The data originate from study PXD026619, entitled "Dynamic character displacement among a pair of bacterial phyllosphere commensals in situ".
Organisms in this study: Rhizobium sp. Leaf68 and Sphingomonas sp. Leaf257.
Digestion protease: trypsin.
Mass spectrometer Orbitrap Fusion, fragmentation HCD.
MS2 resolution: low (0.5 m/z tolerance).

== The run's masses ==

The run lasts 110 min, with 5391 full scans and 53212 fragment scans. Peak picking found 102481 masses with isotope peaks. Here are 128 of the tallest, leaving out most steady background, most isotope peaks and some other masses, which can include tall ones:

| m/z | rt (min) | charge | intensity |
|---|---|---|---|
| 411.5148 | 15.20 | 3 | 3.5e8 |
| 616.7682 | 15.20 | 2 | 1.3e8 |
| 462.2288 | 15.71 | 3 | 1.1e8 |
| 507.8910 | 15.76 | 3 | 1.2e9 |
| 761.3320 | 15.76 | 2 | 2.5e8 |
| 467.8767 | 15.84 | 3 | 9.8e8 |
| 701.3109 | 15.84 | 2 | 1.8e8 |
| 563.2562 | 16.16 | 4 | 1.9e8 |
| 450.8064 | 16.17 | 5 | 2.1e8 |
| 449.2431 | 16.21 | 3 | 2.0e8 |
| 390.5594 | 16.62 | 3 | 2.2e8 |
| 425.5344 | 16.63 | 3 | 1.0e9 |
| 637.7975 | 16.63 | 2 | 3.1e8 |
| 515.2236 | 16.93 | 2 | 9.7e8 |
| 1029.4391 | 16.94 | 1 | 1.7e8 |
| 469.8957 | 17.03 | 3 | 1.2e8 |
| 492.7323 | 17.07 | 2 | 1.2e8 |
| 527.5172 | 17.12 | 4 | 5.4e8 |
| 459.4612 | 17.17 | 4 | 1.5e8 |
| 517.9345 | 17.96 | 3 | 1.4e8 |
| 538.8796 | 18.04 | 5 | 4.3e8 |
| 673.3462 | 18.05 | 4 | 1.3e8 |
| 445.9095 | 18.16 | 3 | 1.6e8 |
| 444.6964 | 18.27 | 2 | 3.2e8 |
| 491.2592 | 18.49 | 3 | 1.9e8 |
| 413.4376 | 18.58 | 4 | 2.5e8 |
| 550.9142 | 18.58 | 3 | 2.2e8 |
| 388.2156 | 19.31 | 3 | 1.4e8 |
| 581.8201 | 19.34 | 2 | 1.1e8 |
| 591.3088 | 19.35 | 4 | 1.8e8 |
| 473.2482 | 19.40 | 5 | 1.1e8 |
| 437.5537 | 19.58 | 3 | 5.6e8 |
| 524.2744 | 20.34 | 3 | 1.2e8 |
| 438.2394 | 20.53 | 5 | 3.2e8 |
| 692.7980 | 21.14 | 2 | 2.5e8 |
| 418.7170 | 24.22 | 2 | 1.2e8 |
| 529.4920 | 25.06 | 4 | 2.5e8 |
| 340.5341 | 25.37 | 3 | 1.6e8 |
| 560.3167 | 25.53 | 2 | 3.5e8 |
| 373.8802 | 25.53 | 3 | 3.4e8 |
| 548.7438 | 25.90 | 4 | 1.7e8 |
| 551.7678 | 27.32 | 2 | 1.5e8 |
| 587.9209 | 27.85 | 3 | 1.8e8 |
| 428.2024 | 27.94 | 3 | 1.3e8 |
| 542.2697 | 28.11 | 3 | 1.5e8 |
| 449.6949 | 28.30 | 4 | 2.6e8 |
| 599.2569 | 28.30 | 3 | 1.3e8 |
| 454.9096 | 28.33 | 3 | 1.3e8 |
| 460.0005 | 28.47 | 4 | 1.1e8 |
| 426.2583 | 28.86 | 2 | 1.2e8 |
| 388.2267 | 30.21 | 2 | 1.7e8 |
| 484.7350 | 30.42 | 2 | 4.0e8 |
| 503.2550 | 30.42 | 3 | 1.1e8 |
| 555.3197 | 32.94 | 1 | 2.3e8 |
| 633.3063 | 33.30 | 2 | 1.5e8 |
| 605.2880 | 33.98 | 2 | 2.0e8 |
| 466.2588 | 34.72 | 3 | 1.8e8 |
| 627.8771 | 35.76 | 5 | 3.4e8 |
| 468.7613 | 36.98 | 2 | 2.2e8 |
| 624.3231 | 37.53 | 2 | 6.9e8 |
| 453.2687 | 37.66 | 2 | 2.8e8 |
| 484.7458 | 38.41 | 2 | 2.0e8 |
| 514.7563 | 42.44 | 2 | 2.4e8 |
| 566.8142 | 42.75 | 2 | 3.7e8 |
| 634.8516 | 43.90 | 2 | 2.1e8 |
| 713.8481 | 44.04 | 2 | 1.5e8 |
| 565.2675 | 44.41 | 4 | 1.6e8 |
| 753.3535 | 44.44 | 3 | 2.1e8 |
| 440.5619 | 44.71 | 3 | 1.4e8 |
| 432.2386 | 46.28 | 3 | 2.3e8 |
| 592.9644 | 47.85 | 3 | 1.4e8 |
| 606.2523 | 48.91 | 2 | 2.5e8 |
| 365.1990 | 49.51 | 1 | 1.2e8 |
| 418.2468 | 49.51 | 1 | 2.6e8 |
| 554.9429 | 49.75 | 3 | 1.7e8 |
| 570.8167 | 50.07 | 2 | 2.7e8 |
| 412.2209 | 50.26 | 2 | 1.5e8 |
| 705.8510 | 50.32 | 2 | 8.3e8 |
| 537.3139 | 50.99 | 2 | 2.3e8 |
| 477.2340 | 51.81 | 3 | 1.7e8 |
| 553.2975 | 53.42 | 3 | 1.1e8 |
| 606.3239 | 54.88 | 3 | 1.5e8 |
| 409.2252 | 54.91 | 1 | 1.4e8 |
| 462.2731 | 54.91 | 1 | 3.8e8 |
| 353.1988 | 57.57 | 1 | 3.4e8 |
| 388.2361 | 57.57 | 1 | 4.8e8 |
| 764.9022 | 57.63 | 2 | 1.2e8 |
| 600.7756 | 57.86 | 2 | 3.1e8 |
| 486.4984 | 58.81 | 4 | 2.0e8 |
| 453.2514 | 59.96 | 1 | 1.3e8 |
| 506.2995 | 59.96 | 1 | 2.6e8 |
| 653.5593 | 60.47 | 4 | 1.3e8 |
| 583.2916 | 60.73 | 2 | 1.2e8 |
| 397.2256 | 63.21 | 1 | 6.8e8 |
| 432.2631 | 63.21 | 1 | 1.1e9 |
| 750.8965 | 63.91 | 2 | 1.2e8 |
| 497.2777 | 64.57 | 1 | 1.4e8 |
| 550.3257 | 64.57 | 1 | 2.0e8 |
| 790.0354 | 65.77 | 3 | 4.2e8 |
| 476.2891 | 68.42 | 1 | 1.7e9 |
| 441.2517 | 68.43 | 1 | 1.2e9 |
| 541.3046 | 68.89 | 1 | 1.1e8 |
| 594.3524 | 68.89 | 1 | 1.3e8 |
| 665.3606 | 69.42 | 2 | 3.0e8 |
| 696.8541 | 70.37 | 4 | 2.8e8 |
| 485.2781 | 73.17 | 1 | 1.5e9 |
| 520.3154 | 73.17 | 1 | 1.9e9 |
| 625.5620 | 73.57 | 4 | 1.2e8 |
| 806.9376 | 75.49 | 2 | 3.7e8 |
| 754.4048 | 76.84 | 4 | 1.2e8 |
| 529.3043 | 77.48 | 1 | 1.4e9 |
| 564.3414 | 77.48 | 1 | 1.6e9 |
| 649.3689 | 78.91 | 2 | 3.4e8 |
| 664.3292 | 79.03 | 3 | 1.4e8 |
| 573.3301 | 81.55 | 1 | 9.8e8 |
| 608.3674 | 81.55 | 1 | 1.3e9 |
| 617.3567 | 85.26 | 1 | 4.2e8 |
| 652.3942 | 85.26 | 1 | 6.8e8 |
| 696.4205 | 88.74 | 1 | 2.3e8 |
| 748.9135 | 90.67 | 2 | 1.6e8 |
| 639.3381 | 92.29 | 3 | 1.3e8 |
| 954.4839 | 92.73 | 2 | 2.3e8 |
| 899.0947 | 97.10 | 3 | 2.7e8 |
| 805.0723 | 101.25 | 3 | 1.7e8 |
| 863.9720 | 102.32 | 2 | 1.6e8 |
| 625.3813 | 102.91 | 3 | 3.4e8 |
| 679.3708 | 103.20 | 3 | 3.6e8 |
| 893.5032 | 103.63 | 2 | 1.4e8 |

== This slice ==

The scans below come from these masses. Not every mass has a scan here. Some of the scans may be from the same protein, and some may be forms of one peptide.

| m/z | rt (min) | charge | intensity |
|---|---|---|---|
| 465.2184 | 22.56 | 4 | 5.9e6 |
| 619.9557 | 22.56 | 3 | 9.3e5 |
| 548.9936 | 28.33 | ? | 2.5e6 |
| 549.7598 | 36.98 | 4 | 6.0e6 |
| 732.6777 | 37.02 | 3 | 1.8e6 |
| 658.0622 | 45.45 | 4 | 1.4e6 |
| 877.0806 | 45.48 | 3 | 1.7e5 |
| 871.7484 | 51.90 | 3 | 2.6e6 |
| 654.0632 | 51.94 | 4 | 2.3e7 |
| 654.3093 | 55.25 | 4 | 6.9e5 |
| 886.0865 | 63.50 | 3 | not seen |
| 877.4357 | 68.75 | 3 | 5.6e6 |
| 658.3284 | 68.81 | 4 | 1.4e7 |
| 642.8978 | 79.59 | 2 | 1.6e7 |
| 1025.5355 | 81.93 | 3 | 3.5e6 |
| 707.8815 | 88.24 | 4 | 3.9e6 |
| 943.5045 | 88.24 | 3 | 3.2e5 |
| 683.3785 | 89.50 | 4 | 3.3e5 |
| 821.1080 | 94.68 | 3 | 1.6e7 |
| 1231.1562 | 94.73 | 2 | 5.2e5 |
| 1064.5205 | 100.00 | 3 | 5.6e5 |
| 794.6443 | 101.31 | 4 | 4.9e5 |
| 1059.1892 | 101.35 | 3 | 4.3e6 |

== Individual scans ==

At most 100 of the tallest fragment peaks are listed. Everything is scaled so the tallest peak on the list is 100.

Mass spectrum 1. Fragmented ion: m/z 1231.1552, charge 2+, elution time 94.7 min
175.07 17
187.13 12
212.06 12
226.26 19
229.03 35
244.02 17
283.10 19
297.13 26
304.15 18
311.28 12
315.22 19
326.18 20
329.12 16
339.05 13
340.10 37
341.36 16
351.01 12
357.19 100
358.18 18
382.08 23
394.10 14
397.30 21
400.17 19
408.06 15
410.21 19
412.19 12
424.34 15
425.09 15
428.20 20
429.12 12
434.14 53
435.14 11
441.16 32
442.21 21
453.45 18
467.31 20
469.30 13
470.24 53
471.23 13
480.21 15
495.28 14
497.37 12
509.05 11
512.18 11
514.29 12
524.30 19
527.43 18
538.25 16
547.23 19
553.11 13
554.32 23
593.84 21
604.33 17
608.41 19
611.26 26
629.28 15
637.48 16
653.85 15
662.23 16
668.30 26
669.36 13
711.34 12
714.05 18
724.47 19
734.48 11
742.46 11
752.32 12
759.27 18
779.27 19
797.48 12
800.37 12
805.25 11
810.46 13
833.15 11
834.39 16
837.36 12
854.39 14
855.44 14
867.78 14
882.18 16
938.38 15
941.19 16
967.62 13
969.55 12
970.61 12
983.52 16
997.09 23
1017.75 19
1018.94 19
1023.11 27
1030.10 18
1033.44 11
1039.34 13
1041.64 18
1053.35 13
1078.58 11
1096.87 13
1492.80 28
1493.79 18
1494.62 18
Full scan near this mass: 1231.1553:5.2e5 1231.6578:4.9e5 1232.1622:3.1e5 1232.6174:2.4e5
Labelled peaks:
- 175.07: y1 +R
- 304.15: y2 +E
- 441.16: y3 +H
- 668.30: y5 +NL
- 854.39: y7 +SV
- 983.52: y8 +E
- 1492.80: y13
- 1017.75: y20^2
- 315.22: b4
- 428.20: b5 +I
- 629.28: b8 +GSG
- 742.46: b9 +I
- 969.55: b12 +GGL
- 837.36: y7-NH3
- 297.13: b4-H2O
- 410.21: b5-H2O
- 467.31: b6-H2O
- 611.26: b8-H2O
- 400.17: a5
- 554.32: y4 or b7-H2O
- 669.36: y5 isotope
- 1493.79: y13 isotope
Ranking:
1) AGVSIGSGIGGLPGIEIESVNLHER, 99%

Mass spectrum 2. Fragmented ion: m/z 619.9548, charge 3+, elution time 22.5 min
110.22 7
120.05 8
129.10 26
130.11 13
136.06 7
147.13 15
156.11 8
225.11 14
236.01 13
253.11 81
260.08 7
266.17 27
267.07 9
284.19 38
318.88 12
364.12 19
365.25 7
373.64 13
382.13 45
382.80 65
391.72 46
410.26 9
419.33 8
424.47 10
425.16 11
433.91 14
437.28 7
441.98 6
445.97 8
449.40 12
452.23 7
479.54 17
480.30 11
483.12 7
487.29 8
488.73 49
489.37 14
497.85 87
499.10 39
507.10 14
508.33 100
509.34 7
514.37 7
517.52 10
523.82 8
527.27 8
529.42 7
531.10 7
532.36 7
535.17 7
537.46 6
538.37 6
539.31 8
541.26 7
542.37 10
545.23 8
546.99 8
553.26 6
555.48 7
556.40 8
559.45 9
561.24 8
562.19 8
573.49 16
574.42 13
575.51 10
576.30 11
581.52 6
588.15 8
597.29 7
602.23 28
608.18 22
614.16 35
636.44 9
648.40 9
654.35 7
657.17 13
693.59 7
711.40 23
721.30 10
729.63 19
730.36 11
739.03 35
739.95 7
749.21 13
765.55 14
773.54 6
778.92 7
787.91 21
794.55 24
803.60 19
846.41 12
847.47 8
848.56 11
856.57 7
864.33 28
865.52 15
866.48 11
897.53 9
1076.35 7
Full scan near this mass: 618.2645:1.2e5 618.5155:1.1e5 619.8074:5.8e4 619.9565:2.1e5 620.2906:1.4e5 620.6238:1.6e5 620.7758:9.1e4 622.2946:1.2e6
Labelled peaks:
- 147.13: y1 +K
- 284.19: y2 +H
- 654.35: y5 +RVD
- 391.72: y6^2 +K
- 897.53: y7 +D
- 449.40: y7^2
- 497.85: y8^2 +P
- 555.48: y9^2 +D
- 739.03: y12^2 +YGF
- 803.60: y13^2 +E
- 253.11: b2 +DH
- 382.13: b3 +E
- 545.23: b4 +Y
- 602.23: b5 +G
- 749.21: b6 +F
- 864.33: b7 +D
- 1076.35: b9 +PD
- 787.91: b13^2
- 856.57: b14^2 +H
- 129.10: y1-H2O
- 266.17: y2-H2O
- 364.12: b3-H2O
- 778.92: b13-H2O^2
- 225.11: a2
- 721.30: a6 or b12-H2O^2
- 614.16: prec-H2O^3
- 110.22: imm(H)
- 120.05: imm(F)
- 136.06: imm(Y)
- 865.52: b7 isotope
Ranking:
1) DHEYGFDPDKRVDHK, 99%

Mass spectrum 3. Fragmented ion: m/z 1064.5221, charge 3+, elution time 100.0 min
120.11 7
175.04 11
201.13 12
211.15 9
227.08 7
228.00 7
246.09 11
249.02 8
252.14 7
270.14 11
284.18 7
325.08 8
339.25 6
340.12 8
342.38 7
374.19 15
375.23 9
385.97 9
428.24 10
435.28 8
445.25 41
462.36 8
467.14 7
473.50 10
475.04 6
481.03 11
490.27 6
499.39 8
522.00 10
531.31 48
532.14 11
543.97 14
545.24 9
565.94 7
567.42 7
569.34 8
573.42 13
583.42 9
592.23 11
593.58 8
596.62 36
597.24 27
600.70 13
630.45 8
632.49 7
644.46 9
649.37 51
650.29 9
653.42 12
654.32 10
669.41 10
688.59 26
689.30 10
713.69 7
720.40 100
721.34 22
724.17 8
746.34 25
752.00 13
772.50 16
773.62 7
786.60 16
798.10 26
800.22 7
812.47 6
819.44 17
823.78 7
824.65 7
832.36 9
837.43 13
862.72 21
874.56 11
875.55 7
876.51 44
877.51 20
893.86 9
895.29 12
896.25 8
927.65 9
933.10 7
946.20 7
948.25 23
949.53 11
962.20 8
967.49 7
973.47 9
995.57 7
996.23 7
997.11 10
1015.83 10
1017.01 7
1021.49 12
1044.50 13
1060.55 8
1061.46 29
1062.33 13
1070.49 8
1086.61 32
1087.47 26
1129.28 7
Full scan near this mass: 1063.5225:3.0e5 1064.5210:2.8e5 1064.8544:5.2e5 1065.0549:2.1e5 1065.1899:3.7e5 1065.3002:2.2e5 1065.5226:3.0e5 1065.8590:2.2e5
Labelled peaks:
- 175.04: y1 +R
- 246.09: y2 +A
- 374.19: y3 +Q
- 445.25: y4 +A
- 592.23: y5 +F
- 649.37: y6 +G
- 720.40: y7 +A
- 819.44: y8 +V
- 876.51: y9 +G
- 1086.61: y11 +PL
- 543.97: y11^2
- 1015.83: y30^3
- 1061.46: b9
- 531.31: b9^2
- 596.62: b10^2 +M
- 653.42: b11^2 +L
- 428.24: y4-NH3
- 772.50: b15-H2O^2
- 1044.50: b20-H2O^2 or b9-NH3
- 650.29: y6 isotope
- 721.34: y7 isotope
- 877.51: y9 isotope
- 1062.33: b9 isotope
- 1087.47: y11 isotope
Ranking:
1) M[+15.9949]IRDDDADIMLAGGAESTINPLGVAGFAQAR, 95%

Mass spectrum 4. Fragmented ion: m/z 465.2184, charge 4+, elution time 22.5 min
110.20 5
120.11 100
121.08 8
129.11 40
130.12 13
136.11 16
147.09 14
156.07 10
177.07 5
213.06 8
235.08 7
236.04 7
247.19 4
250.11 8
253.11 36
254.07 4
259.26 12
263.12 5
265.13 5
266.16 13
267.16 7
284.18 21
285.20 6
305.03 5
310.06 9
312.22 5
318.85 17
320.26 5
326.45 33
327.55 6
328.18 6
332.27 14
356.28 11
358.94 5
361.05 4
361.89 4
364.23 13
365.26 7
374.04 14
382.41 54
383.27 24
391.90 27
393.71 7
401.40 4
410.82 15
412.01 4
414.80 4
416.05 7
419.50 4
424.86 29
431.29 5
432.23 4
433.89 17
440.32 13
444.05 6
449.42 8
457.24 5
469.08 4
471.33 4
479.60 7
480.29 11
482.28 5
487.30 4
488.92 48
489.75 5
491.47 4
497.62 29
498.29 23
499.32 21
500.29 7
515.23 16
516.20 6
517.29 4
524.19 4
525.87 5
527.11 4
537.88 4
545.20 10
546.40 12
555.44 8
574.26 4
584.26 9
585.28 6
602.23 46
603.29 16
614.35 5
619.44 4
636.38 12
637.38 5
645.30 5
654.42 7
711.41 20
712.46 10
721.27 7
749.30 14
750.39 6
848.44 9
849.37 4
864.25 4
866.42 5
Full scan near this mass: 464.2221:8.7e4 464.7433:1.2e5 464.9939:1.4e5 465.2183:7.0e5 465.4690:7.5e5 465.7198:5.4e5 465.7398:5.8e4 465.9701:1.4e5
The same neutral mass as scan 2, at another charge and at about the same time. Shared peaks include scan 2's b5, b6, b7, y1, y2, y5, y6^2 and y9^2.
Labelled peaks:
- 147.09: y1 +K
- 284.18: y2 +H
- 498.29: y4 +VD
- 654.42: y5 +R
- 391.90: y6^2 +K
- 555.44: y9^2 +DPD
- 253.11: b2 +DH
- 545.20: b4 +EY
- 602.23: b5 +G
- 749.30: b6 +F
- 864.25: b7 +D
- 129.11: y1-H2O
- 266.16: y2-H2O
- 480.29: y4-H2O
- 636.38: y5-H2O
- 488.92: y8-H2O^2
- 546.40: y9-H2O^2
- 235.08: b2-H2O
- 584.26: b5-H2O
- 120.11: imm(F)
- 136.11: imm(Y)
- 603.29: b5 isotope
- 750.39: b6 isotope
Ranking:
1) DHEYGFDPDKRVDHK, 99%

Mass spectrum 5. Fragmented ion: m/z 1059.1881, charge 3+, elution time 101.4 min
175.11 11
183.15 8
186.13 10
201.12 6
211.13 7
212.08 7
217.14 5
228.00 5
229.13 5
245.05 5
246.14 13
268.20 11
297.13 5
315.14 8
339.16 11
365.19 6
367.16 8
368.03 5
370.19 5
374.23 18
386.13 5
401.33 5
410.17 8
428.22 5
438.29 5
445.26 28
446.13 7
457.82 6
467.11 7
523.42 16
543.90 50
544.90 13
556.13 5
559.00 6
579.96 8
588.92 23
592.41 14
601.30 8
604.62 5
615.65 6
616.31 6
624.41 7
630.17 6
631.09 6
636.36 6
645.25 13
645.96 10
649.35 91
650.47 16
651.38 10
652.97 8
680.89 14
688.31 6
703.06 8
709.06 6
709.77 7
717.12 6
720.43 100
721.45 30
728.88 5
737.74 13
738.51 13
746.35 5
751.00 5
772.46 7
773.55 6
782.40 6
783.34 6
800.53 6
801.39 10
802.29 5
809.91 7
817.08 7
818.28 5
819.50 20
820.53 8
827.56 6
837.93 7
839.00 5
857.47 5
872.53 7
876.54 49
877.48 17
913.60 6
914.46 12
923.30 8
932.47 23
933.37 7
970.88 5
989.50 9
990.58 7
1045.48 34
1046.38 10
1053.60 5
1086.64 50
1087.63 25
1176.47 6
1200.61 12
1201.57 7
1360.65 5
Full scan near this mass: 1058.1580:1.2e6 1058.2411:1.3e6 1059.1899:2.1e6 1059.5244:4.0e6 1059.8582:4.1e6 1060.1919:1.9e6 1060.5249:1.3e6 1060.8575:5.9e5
Compared with scan 3, the neutral mass is about 16.00 Da lighter. Shared peaks include scan 3's y4, y5, y6, y7, y8, y9, y11 and y11^2. Shifted by that mass, divided by the ion's charge: scan 3's b9^2 to 523.42, b10^2 to 588.92, b11^2 to 645.25.
Labelled peaks:
- 175.11: y1 +R
- 246.14: y2 +A
- 374.23: y3 +Q
- 445.26: y4 +A
- 592.41: y5 +F
- 649.35: y6 +G
- 720.43: y7 +A
- 819.50: y8 +V
- 876.54: y9 +G
- 989.50: y10 +L
- 1086.64: y11 +P
- 543.90: y11^2
- 1200.61: y12 +N
- 601.30: y12^2
- 401.33: b3 +MIR
- 201.12: b3^2
- 746.35: b6 +DDD
- 523.42: b9^2 +ADI
- 1176.47: b10 +M
- 588.92: b10^2
- 645.25: b11^2 +L
- 1360.65: b12 +A
- 680.89: b12^2
- 737.74: b14^2 +GG
- 837.93: b16^2 +AE
- 428.22: y4-NH3
- 801.39: y8-H2O
- 914.46: b8-H2O
- 217.14: a2
- 1045.48: b9 or b20^2
- 446.13: y4 isotope
- 650.47: y6 isotope
- 721.45: y7 isotope
- 802.29: y8-H2O isotope
- 820.53: y8 isotope
- 877.48: y9 isotope
- 990.58: y10 isotope
- 1087.63: y11 isotope
- 1201.57: y12 isotope
Ranking:
1) MIRDDDADIMLAGGAESTINPLGVAGFAQAR, 99%

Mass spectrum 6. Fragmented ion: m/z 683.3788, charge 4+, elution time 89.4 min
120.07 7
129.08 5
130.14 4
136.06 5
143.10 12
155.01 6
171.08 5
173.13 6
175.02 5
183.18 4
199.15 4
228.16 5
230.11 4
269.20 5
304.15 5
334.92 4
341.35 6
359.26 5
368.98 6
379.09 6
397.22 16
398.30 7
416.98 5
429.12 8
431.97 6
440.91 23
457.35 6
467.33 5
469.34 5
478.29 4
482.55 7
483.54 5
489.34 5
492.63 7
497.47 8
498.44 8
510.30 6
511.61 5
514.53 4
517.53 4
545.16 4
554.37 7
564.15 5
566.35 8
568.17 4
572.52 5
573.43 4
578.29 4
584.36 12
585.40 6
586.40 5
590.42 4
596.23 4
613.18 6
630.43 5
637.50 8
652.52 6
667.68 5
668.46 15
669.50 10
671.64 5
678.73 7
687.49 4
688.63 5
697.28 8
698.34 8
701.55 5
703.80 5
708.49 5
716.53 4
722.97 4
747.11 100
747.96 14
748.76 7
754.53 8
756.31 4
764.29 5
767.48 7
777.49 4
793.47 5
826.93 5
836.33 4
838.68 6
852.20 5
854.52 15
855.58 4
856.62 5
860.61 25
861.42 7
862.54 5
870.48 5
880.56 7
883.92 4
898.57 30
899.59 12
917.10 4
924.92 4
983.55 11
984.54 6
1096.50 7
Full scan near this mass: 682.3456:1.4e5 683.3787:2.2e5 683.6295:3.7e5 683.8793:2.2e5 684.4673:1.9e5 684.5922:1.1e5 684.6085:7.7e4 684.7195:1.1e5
Compared with scan 1, the neutral mass is about 269.19 Da heavier. The peaks in common include that scan's y2, y7 and y8. Moved by the same mass: that scan's b4 to 584.36 (b6 here), b8 to 898.57 (b10 here).
Labelled peaks:
- 304.15: y2 +ER
- 554.37: y4 +LH
- 767.48: y6 +VN
- 854.52: y7 +S
- 983.55: y8 +E
- 747.11: y13^2
- 860.61: y16^2 +GGL
- 341.35: b3 +LRA
- 497.47: b5 +GV
- 584.36: b6 +S
- 754.53: b8 +IG
- 898.57: b10 +SG
- 697.28: b16^2
- 566.35: b6-H2O
- 880.56: b10-H2O
- 440.91: b10-H2O^2
- 668.46: y5 or b15^2
- 585.40: b6 isotope
- 855.58: y7 isotope
- 899.59: b10 isotope
- 984.54: y8 isotope
Ranking:
1) LRAGVSIGSGIGGLPGIEIESVNLHER, 99%

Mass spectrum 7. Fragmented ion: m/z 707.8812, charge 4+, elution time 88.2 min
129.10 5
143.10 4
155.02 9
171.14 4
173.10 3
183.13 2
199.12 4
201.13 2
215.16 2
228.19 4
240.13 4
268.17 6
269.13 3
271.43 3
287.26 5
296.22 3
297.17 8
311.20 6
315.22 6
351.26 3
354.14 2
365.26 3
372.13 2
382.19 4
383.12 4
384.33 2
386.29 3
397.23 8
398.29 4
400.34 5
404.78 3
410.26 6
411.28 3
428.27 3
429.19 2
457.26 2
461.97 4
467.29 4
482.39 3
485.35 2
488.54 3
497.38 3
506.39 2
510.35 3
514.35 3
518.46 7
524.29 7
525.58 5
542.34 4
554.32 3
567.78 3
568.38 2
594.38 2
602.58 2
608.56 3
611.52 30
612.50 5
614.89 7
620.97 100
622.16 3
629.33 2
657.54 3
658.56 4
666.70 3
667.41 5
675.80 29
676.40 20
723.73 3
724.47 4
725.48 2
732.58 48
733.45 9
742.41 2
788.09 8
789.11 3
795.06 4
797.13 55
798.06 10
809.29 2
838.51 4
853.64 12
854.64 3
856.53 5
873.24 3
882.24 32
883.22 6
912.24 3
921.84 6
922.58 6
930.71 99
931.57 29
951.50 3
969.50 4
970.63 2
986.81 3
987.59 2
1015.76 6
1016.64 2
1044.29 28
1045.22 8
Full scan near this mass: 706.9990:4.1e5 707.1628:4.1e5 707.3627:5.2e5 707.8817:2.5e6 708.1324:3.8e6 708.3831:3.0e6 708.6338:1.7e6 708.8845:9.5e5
Against scan 1, this peptide measures about 367.20 Da heavier. The peaks in common include scan 1's b4, b5, b8, b9 and b12. Shifted by that mass: scan 1's y1 to 542.34 (y5 here).
Labelled peaks:
- 386.29: y4
- 542.34: y5 +R
- 611.52: y11^2
- 675.80: y12^2 +E
- 732.58: y13^2 +I
- 797.13: y14^2 +E
- 853.64: y15^2 +I
- 882.24: y16^2 +G
- 930.71: y17^2 +P
- 620.97: y17^3
- 1044.29: y20^2 +GGL
- 129.10: b2 +AG
- 228.19: b3 +V
- 315.22: b4 +S
- 428.27: b5 +I
- 485.35: b6 +G
- 629.33: b8 +SG
- 742.41: b9 +I
- 856.53: b11 +GG
- 969.50: b12 +L
- 788.09: y14-H2O^2
- 970.63: b12 isotope
Ranking:
1) AGVSIGSGIGGLPGIEIESVNLHERGPGR, 99%

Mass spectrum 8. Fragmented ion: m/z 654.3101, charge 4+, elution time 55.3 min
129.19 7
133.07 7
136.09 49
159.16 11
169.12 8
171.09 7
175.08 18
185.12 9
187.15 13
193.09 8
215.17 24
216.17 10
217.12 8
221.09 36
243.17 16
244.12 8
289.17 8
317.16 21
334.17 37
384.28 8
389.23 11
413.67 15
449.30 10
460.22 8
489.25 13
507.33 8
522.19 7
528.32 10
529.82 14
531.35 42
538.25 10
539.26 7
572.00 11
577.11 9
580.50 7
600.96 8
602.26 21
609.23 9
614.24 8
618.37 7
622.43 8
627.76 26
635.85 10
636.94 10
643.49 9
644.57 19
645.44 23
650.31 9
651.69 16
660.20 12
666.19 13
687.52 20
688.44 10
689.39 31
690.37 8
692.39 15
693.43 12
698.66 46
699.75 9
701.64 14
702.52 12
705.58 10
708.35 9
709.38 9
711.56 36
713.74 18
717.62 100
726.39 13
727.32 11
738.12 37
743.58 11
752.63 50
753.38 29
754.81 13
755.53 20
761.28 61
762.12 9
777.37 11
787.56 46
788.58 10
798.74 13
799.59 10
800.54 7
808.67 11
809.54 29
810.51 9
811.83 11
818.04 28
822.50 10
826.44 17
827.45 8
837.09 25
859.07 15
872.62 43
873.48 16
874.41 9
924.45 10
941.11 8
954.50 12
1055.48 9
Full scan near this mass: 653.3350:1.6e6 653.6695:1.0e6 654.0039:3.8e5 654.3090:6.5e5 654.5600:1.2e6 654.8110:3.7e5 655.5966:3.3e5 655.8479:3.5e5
Labelled peaks:
- 175.08: y1 +R
- 317.16: y3 +AA
- 489.25: y5 +GD
- 602.26: y6 +I
- 689.39: y7 +S
- 826.44: y8 +H
- 954.50: y10 +GA
- 1055.48: y11 +T
- 687.52: y14^2 +AC[+57.0215]S
- 738.12: y15^2 +T
- 787.56: y16^2 +V
- 837.09: y17^2 +V
- 872.62: y18^2 +A
- 941.11: y19^2 +H
- 698.66: y21^3 +PN[+0.9840]
- 717.62: y22^3 +G
- 761.28: y23^3 +M
- 221.09: b2 +YG
- 334.17: b3 +L
- 522.19: b5 +MG
- 193.09: a2
- 136.09: imm(Y)
- 690.37: y7 isotope
- 827.45: y8 isotope
Ranking:
1) YGLMGPN[+0.9840]HAVVTAC[+57.0215]STGAHSIGDAAR, 85%
2) something unlisted, 15%

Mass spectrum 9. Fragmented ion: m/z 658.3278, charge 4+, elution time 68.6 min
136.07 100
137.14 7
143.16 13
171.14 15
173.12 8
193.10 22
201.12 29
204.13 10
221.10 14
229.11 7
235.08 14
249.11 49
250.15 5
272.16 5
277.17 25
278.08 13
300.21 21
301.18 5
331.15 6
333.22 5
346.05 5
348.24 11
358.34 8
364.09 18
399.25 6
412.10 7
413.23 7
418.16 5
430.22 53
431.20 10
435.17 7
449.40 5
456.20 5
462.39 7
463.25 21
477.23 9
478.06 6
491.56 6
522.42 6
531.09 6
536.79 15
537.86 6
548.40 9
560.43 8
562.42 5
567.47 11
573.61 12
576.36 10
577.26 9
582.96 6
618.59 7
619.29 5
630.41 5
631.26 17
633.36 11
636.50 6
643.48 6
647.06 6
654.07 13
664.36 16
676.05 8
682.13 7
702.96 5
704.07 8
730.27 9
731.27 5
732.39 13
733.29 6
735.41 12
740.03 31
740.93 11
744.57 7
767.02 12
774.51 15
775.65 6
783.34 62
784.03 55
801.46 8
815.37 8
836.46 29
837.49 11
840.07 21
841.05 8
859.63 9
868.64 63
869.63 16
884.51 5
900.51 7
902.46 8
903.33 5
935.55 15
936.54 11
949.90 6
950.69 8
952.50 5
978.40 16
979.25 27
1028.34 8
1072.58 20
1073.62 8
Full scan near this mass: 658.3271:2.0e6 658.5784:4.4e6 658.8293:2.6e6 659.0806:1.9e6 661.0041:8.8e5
Labelled peaks:
- 204.13: y2 +GK
- 333.22: y3 +E
- 430.22: y4 +P
- 664.36: y6 +PH
- 735.41: y7 +A
- 836.46: y8 +T
- 935.55: y9 +V
- 1072.58: y10 +H
- 536.79: y10^2
- 740.03: y14^2
- 783.34: y15^2 +S
- 868.64: y17^2 +GL
- 949.90: y18^2 +Y
- 978.40: y19^2 +G
- 1028.34: y20^2 +V
- 277.17: b2 +IY
- 348.24: b3 +A
- 477.23: b4 +E
- 576.36: b5 +V
- 732.39: b7 +VG
- 952.50: b9 +YG
- 774.51: y15-H2O^2
- 249.11: a2
- 840.07: y16^2 or y24^3
- 136.07: imm(Y)
- 431.20: y4 isotope
- 733.29: b7 isotope
- 837.49: y8 isotope
- 936.54: y9 isotope
- 1073.62: y10 isotope
Ranking:
1) IYAEVVGYGLSGDAYHVTAPHPEGK, 99%

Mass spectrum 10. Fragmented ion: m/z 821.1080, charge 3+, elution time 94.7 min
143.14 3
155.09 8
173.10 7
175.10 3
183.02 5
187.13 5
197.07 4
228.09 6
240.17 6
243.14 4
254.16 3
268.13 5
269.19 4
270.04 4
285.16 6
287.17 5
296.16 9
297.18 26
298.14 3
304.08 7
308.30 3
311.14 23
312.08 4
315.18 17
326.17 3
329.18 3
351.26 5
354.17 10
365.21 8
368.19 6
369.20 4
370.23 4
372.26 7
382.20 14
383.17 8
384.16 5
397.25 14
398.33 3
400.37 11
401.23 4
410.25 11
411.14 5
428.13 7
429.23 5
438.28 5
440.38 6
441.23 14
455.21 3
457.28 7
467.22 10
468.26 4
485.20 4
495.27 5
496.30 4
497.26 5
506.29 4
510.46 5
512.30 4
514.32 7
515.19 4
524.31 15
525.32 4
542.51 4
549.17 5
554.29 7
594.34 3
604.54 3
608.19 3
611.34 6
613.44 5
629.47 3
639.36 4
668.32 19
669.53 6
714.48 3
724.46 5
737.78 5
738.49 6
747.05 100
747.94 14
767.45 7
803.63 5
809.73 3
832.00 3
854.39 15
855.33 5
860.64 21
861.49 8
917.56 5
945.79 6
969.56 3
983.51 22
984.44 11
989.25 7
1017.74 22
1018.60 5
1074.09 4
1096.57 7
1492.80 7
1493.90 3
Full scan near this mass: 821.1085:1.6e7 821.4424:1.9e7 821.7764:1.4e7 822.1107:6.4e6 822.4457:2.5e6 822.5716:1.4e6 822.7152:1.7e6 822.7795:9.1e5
The same neutral mass as scan 1, in a different charge state and at about the same time. The peaks in common include scan 1's y1, y2, y3, y5, y7, y8, y13 and y20^2.
Labelled peaks:
- 175.10: y1 +R
- 304.08: y2 +E
- 441.23: y3 +H
- 668.32: y5 +NL
- 767.45: y6 +V
- 854.39: y7 +S
- 983.51: y8 +E
- 1096.57: y9 +I
- 1492.80: y13
- 747.05: y13^2
- 803.63: y14^2 +L
- 832.00: y15^2 +G
- 860.64: y16^2 +G
- 1017.74: y20^2
- 1074.09: y21^2 +I
- 228.09: b3 +AGV
- 315.18: b4 +S
- 629.47: b8
- 969.56: b12
- 297.18: b4-H2O
- 410.25: b5-H2O
- 467.22: b6-H2O
- 611.34: b8-H2O
- 724.46: b9-H2O
- 468.26: b6-H2O isotope
- 855.33: y7 isotope
- 984.44: y8 isotope
- 1493.90: y13 isotope
Ranking:
1) AGVSIGSGIGGLPGIEIESVNLHER, 99%

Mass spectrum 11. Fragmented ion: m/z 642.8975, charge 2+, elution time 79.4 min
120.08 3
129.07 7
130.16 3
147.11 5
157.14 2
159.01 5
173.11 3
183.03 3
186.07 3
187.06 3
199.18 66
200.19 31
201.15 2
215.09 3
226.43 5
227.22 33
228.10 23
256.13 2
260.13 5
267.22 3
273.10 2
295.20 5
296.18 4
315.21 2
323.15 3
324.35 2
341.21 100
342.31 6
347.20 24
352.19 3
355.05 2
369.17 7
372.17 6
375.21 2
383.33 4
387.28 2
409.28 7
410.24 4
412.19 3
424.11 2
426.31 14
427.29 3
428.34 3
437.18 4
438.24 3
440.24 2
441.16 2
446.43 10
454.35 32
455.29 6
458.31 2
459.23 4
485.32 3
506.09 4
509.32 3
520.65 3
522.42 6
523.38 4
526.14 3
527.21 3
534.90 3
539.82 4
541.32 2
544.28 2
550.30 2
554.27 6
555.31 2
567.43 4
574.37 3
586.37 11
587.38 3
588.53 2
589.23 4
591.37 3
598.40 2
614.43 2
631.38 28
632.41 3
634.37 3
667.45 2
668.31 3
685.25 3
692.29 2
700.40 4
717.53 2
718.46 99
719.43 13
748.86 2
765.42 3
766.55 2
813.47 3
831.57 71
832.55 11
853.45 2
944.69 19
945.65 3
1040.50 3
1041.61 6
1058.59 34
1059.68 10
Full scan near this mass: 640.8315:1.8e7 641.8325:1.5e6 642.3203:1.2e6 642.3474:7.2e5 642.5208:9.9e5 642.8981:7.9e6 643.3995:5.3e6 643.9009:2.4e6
Labelled peaks:
- 147.11: y1 +K
- 347.20: y3 +SI
- 446.43: y4 +V
- 574.37: y5 +Q
- 631.38: y6 +G
- 718.46: y7 +S
- 831.57: y8 +I
- 944.69: y9 +L
- 1058.59: y10 +N
- 586.37: y11^2 +I
- 227.22: b2 +LI
- 341.21: b3 +N
- 454.35: b4 +L
- 567.43: b5 +I
- 614.43: y6-NH3
- 700.40: y7-H2O
- 1041.61: y10-NH3
- 323.15: b3-H2O
- 199.18: a2
- 426.31: a4
- 455.29: b4 isotope
- 632.41: y6 isotope
- 719.43: y7 isotope
- 832.55: y8 isotope
- 945.65: y9 isotope
- 1059.68: y10 isotope
Ranking:
1) LINLISGQVSIK, 99%

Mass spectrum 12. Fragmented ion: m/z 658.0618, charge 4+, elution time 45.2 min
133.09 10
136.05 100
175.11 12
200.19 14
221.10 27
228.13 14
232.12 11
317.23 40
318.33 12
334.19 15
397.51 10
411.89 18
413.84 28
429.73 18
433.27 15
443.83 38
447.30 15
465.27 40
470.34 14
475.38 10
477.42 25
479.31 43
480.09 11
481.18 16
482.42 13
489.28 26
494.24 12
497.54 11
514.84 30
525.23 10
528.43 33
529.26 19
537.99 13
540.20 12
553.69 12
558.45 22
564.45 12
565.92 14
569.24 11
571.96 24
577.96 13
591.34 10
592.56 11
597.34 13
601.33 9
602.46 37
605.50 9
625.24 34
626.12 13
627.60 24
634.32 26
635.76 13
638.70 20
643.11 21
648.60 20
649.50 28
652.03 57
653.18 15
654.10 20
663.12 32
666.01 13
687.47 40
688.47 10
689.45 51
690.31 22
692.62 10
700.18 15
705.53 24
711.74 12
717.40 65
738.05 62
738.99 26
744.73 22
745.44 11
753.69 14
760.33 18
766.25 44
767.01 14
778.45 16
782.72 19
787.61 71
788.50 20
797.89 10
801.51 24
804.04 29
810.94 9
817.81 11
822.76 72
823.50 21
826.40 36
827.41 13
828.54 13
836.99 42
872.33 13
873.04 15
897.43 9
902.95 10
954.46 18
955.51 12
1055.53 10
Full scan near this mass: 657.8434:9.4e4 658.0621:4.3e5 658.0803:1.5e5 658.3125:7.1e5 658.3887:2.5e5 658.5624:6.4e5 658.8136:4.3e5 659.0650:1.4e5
Compared with scan 8, this peptide measures about 15.01 Da heavier. Shared peaks include scan 8's y8, y10, y11, y14^2, y15^2, y16^2, y17^2 and y22^3. Shifted by that mass, divided by the ion's charge: scan 8's y23^3 to 766.25.
Labelled peaks:
- 175.11: y1 +R
- 317.23: y3 +AA
- 489.28: y5 +GD
- 602.46: y6 +I
- 689.45: y7 +S
- 826.40: y8 +H
- 897.43: y9 +A
- 954.46: y10 +G
- 1055.53: y11 +T
- 528.43: y11^2
- 652.03: y13^2 +C[+57.0215]S
- 687.47: y14^2 +A
- 738.05: y15^2 +T
- 787.61: y16^2 +V
- 836.99: y17^2 +V
- 717.40: y22^3
- 766.25: y23^3 +M[+15.9949]
- 822.76: y25^3 +GL
- 221.10: b2 +YG
- 334.19: b3 +L
- 481.18: b4 +M[+15.9949]
- 443.83: b8^2
- 479.31: b9^2 +A
- 228.13: y2-H2O
- 136.05: imm(Y)
- 690.31: y7 isotope
- 827.41: y8 isotope
- 955.51: y10 isotope
Ranking:
1) YGLM[+15.9949]GPNHAVVTAC[+57.0215]STGAHSIGDAAR, 99%

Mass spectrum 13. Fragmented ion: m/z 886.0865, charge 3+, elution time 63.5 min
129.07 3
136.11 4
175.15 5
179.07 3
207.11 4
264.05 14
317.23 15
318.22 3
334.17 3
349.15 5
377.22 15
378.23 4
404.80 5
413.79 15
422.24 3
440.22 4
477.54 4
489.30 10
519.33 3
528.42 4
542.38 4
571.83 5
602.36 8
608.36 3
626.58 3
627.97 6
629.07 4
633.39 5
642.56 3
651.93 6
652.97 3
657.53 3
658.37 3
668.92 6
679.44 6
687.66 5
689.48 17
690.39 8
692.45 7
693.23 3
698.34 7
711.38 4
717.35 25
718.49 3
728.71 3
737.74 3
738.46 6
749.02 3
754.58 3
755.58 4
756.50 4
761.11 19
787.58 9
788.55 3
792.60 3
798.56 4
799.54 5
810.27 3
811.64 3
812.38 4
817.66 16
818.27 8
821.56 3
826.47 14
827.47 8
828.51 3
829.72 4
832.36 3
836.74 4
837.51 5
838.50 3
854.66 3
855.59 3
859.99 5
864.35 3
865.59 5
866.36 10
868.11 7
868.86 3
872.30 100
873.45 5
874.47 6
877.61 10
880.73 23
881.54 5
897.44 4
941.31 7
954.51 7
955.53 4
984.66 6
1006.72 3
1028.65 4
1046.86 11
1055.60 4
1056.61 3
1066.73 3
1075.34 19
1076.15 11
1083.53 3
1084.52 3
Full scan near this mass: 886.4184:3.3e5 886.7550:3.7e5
Against scan 12, this peptide measures about 27.02 Da heavier. The peaks in common include scan 12's y5, y6, y7, y8, y9, y10, y11 and y16^2.
Labelled peaks:
- 175.15: y1 +R
- 317.23: y3 +AA
- 489.30: y5 +GD
- 602.36: y6 +I
- 689.48: y7 +S
- 826.47: y8 +H
- 413.79: y8^2
- 897.44: y9 +A
- 954.51: y10 +G
- 1055.60: y11 +T
- 787.58: y16^2
- 872.30: y18^2 +AV
- 1046.86: y21^2 +PNH
- 1075.34: y22^2 +G
- 761.11: y23^3 +M
- 817.66: y25^3 +GL
- 207.11: b1 +[+43.0058]-Y
- 264.05: b2 +G
- 377.22: b3 +L
- 1083.53: b10
- 1084.52: b21^2
- 136.11: imm(Y)
- 378.23: b3 isotope
- 690.39: y7 isotope
- 827.47: y8 isotope
- 955.53: y10 isotope
- 1056.61: y11 isotope
Ranking:
1) [+43.0058]-YGLMGPNHAVVTAC[+57.0215]STGAHSIGDAAR, 90%

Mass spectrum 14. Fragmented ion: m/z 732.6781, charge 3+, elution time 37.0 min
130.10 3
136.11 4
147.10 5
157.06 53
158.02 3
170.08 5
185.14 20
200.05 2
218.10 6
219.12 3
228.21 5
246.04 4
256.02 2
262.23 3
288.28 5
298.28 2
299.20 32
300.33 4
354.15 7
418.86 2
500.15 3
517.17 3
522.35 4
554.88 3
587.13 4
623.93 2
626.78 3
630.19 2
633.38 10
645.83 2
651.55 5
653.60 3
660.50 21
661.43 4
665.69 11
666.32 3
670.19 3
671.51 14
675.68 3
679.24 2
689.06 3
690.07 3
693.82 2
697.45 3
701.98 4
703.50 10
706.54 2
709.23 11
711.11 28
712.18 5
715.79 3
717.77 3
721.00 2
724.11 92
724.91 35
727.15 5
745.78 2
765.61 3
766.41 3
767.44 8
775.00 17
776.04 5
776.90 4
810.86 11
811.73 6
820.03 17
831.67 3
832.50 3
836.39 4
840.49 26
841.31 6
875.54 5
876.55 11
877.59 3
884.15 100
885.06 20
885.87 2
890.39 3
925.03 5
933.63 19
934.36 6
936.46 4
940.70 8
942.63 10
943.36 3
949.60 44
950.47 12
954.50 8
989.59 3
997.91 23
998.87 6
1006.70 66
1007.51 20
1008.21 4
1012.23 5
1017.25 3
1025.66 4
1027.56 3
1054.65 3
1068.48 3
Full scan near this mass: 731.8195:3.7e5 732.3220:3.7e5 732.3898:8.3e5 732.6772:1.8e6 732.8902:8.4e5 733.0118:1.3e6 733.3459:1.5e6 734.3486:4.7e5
Labelled peaks:
- 147.10: y1 +K
- 262.23: y2 +D
- 522.35: y4 +PY
- 836.39: y7 +ASR
- 660.50: y11^2
- 775.00: y13^2 +ND
- 840.49: y14^2 +M
- 884.15: y15^2 +S
- 949.60: y16^2 +M
- 633.38: y16^3
- 1006.70: y17^2 +N
- 671.51: y17^3
- 185.14: b2 +AL
- 299.20: b3 +N
- 157.06: a2
- 709.23: y18^3 or y12-H2O^2
- 997.91: y17-NH3^2 or y17-H2O^2
- 136.11: imm(Y)
Ranking:
1) ALNMSMNDRPTEASRPYDK, 98%

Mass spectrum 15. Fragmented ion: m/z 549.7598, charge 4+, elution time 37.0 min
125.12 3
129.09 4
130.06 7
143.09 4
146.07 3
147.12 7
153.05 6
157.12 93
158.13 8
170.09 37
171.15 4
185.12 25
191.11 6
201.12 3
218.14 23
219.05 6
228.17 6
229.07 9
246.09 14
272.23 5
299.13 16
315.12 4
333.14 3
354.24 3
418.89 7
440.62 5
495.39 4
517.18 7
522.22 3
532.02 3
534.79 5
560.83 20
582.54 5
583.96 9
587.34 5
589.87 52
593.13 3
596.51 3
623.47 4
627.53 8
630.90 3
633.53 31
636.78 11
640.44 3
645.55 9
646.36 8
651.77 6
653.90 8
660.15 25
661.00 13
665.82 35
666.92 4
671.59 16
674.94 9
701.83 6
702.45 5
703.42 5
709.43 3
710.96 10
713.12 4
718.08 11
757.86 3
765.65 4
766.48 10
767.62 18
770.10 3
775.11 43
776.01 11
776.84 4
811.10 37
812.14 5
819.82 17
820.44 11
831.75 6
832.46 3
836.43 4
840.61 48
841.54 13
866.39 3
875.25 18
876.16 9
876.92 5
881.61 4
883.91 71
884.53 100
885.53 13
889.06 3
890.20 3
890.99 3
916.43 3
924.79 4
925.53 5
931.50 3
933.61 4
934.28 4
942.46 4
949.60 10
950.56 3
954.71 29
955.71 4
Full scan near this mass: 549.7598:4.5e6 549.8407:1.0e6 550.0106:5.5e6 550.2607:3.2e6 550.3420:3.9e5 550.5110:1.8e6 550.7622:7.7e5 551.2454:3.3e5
Same neutral mass as scan 14, in a different charge state and at about the same time. Recurring here: scan 14's y1, y4, y7, y13^2, y14^2, y15^2, y16^2 and y16^3.
Labelled peaks:
- 147.12: y1 +K
- 522.22: y4 +PYD
- 836.43: y7 +ASR
- 718.08: y12^2
- 775.11: y13^2 +N
- 840.61: y14^2 +M
- 560.83: y14^3
- 883.91: y15^2 +S
- 589.87: y15^3
- 949.60: y16^2 +M
- 633.53: y16^3
- 185.12: b2 +AL
- 299.13: b3 +N
- 157.12: a2
- 660.15: y11^2 or y5-H2O
Ranking:
1) ALNMSMNDRPTEASRPYDK, 98%

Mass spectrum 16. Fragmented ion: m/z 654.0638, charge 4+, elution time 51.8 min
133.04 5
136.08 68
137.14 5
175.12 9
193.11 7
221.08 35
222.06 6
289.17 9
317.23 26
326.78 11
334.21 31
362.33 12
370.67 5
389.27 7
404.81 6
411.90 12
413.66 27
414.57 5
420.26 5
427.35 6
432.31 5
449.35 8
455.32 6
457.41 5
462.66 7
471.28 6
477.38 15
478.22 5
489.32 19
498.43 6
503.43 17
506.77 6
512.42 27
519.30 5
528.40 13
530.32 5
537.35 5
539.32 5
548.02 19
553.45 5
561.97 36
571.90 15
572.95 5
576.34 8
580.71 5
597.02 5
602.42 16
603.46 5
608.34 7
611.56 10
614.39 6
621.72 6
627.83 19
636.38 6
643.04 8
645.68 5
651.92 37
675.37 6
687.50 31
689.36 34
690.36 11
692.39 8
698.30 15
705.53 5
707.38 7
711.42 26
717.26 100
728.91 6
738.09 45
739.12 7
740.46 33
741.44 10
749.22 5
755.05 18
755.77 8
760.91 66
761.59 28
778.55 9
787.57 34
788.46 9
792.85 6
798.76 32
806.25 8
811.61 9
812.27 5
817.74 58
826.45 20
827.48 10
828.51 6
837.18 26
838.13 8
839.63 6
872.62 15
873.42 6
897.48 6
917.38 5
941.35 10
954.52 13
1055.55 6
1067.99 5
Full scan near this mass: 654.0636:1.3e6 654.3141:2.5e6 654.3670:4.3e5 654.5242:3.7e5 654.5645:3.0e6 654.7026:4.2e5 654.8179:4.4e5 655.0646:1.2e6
Compared with scan 8, this peptide measures about 0.99 Da lighter. The peaks in common include that scan's y14^2, y15^2, y16^2, y17^2, y18^2, y21^3, y22^3 and y23^3.
Labelled peaks:
- 175.12: y1 +R
- 317.23: y3 +AA
- 432.31: y4 +D
- 489.32: y5 +G
- 602.42: y6 +I
- 689.36: y7 +S
- 826.45: y8 +H
- 413.66: y8^2
- 897.48: y9 +A
- 449.35: y9^2
- 954.52: y10 +G
- 1055.55: y11 +T
- 528.40: y11^2
- 571.90: y12^2 +S
- 651.92: y13^2 +C[+57.0215]
- 687.50: y14^2 +A
- 738.09: y15^2 +T
- 787.57: y16^2 +V
- 837.18: y17^2 +V
- 872.62: y18^2 +A
- 627.83: y19^3 +H
- 698.30: y21^3 +PN
- 717.26: y22^3 +G
- 760.91: y23^3 +M
- 798.76: y24^3 +L
- 817.74: y25^3 +G
- 221.08: b2 +YG
- 334.21: b3 +L
- 778.55: y16-H2O^2
- 193.11: a2
- 941.35: b9 or y19^2
- 136.08: imm(Y)
- 603.46: y6 isotope
- 690.36: y7 isotope
- 827.48: y8 isotope
Ranking:
1) YGLMGPNHAVVTAC[+57.0215]STGAHSIGDAAR, 99%

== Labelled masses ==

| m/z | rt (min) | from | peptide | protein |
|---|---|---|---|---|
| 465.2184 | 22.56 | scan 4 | DHEYGFDPDKRVDHK | fabF |
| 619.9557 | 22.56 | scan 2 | DHEYGFDPDKRVDHK | fabF |
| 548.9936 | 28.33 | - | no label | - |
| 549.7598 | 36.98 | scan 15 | ALNMSMNDRPTEASRPYDK | fabF |
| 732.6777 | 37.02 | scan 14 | ALNMSMNDRPTEASRPYDK | fabF |
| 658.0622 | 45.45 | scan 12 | YGLM[+15.9949]GPNHAVVTAC[+57.0215]STGAHSIGDAAR | fabF |
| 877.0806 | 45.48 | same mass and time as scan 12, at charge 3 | YGLM[+15.9949]GPNHAVVTAC[+57.0215]STGAHSIGDAAR | fabF |
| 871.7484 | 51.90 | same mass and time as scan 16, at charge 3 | YGLMGPNHAVVTAC[+57.0215]STGAHSIGDAAR | fabF |
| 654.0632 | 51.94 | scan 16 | YGLMGPNHAVVTAC[+57.0215]STGAHSIGDAAR | fabF |
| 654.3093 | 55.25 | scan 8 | YGLMGPN[+0.9840]HAVVTAC[+57.0215]STGAHSIGDAAR | fabF |
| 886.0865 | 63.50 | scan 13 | [+43.0058]-YGLMGPNHAVVTAC[+57.0215]STGAHSIGDAAR | fabF |
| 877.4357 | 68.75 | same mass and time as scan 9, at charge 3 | IYAEVVGYGLSGDAYHVTAPHPEGK | fabF |
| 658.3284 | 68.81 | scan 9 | IYAEVVGYGLSGDAYHVTAPHPEGK | fabF |
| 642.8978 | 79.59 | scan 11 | LINLISGQVSIK | fabF |
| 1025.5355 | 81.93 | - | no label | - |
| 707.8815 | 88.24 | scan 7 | AGVSIGSGIGGLPGIEIESVNLHERGPGR | fabF |
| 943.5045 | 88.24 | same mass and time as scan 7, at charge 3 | AGVSIGSGIGGLPGIEIESVNLHERGPGR | fabF |
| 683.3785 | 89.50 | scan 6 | LRAGVSIGSGIGGLPGIEIESVNLHER | fabF |
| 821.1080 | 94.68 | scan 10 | AGVSIGSGIGGLPGIEIESVNLHER | fabF |
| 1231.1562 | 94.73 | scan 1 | AGVSIGSGIGGLPGIEIESVNLHER | fabF |
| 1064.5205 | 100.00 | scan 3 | M[+15.9949]IRDDDADIMLAGGAESTINPLGVAGFAQAR | fabF |
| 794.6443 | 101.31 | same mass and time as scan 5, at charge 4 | MIRDDDADIMLAGGAESTINPLGVAGFAQAR | fabF |
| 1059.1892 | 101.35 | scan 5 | MIRDDDADIMLAGGAESTINPLGVAGFAQAR | fabF |

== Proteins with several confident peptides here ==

- Scans 1, 2, 3, 4, 5, 6, 7, 8, 9, 10, 11, 12, 13, 14, 15 and 16: 9 peptides of 3-oxoacyl-[acyl-carrier-protein] synthase 2 (fabF, A0A7Y7QS99, Sphingomonas sanguinis). These scans cover residues 56-70, 104-134, 144-231 and 260-284 of its 418 residues.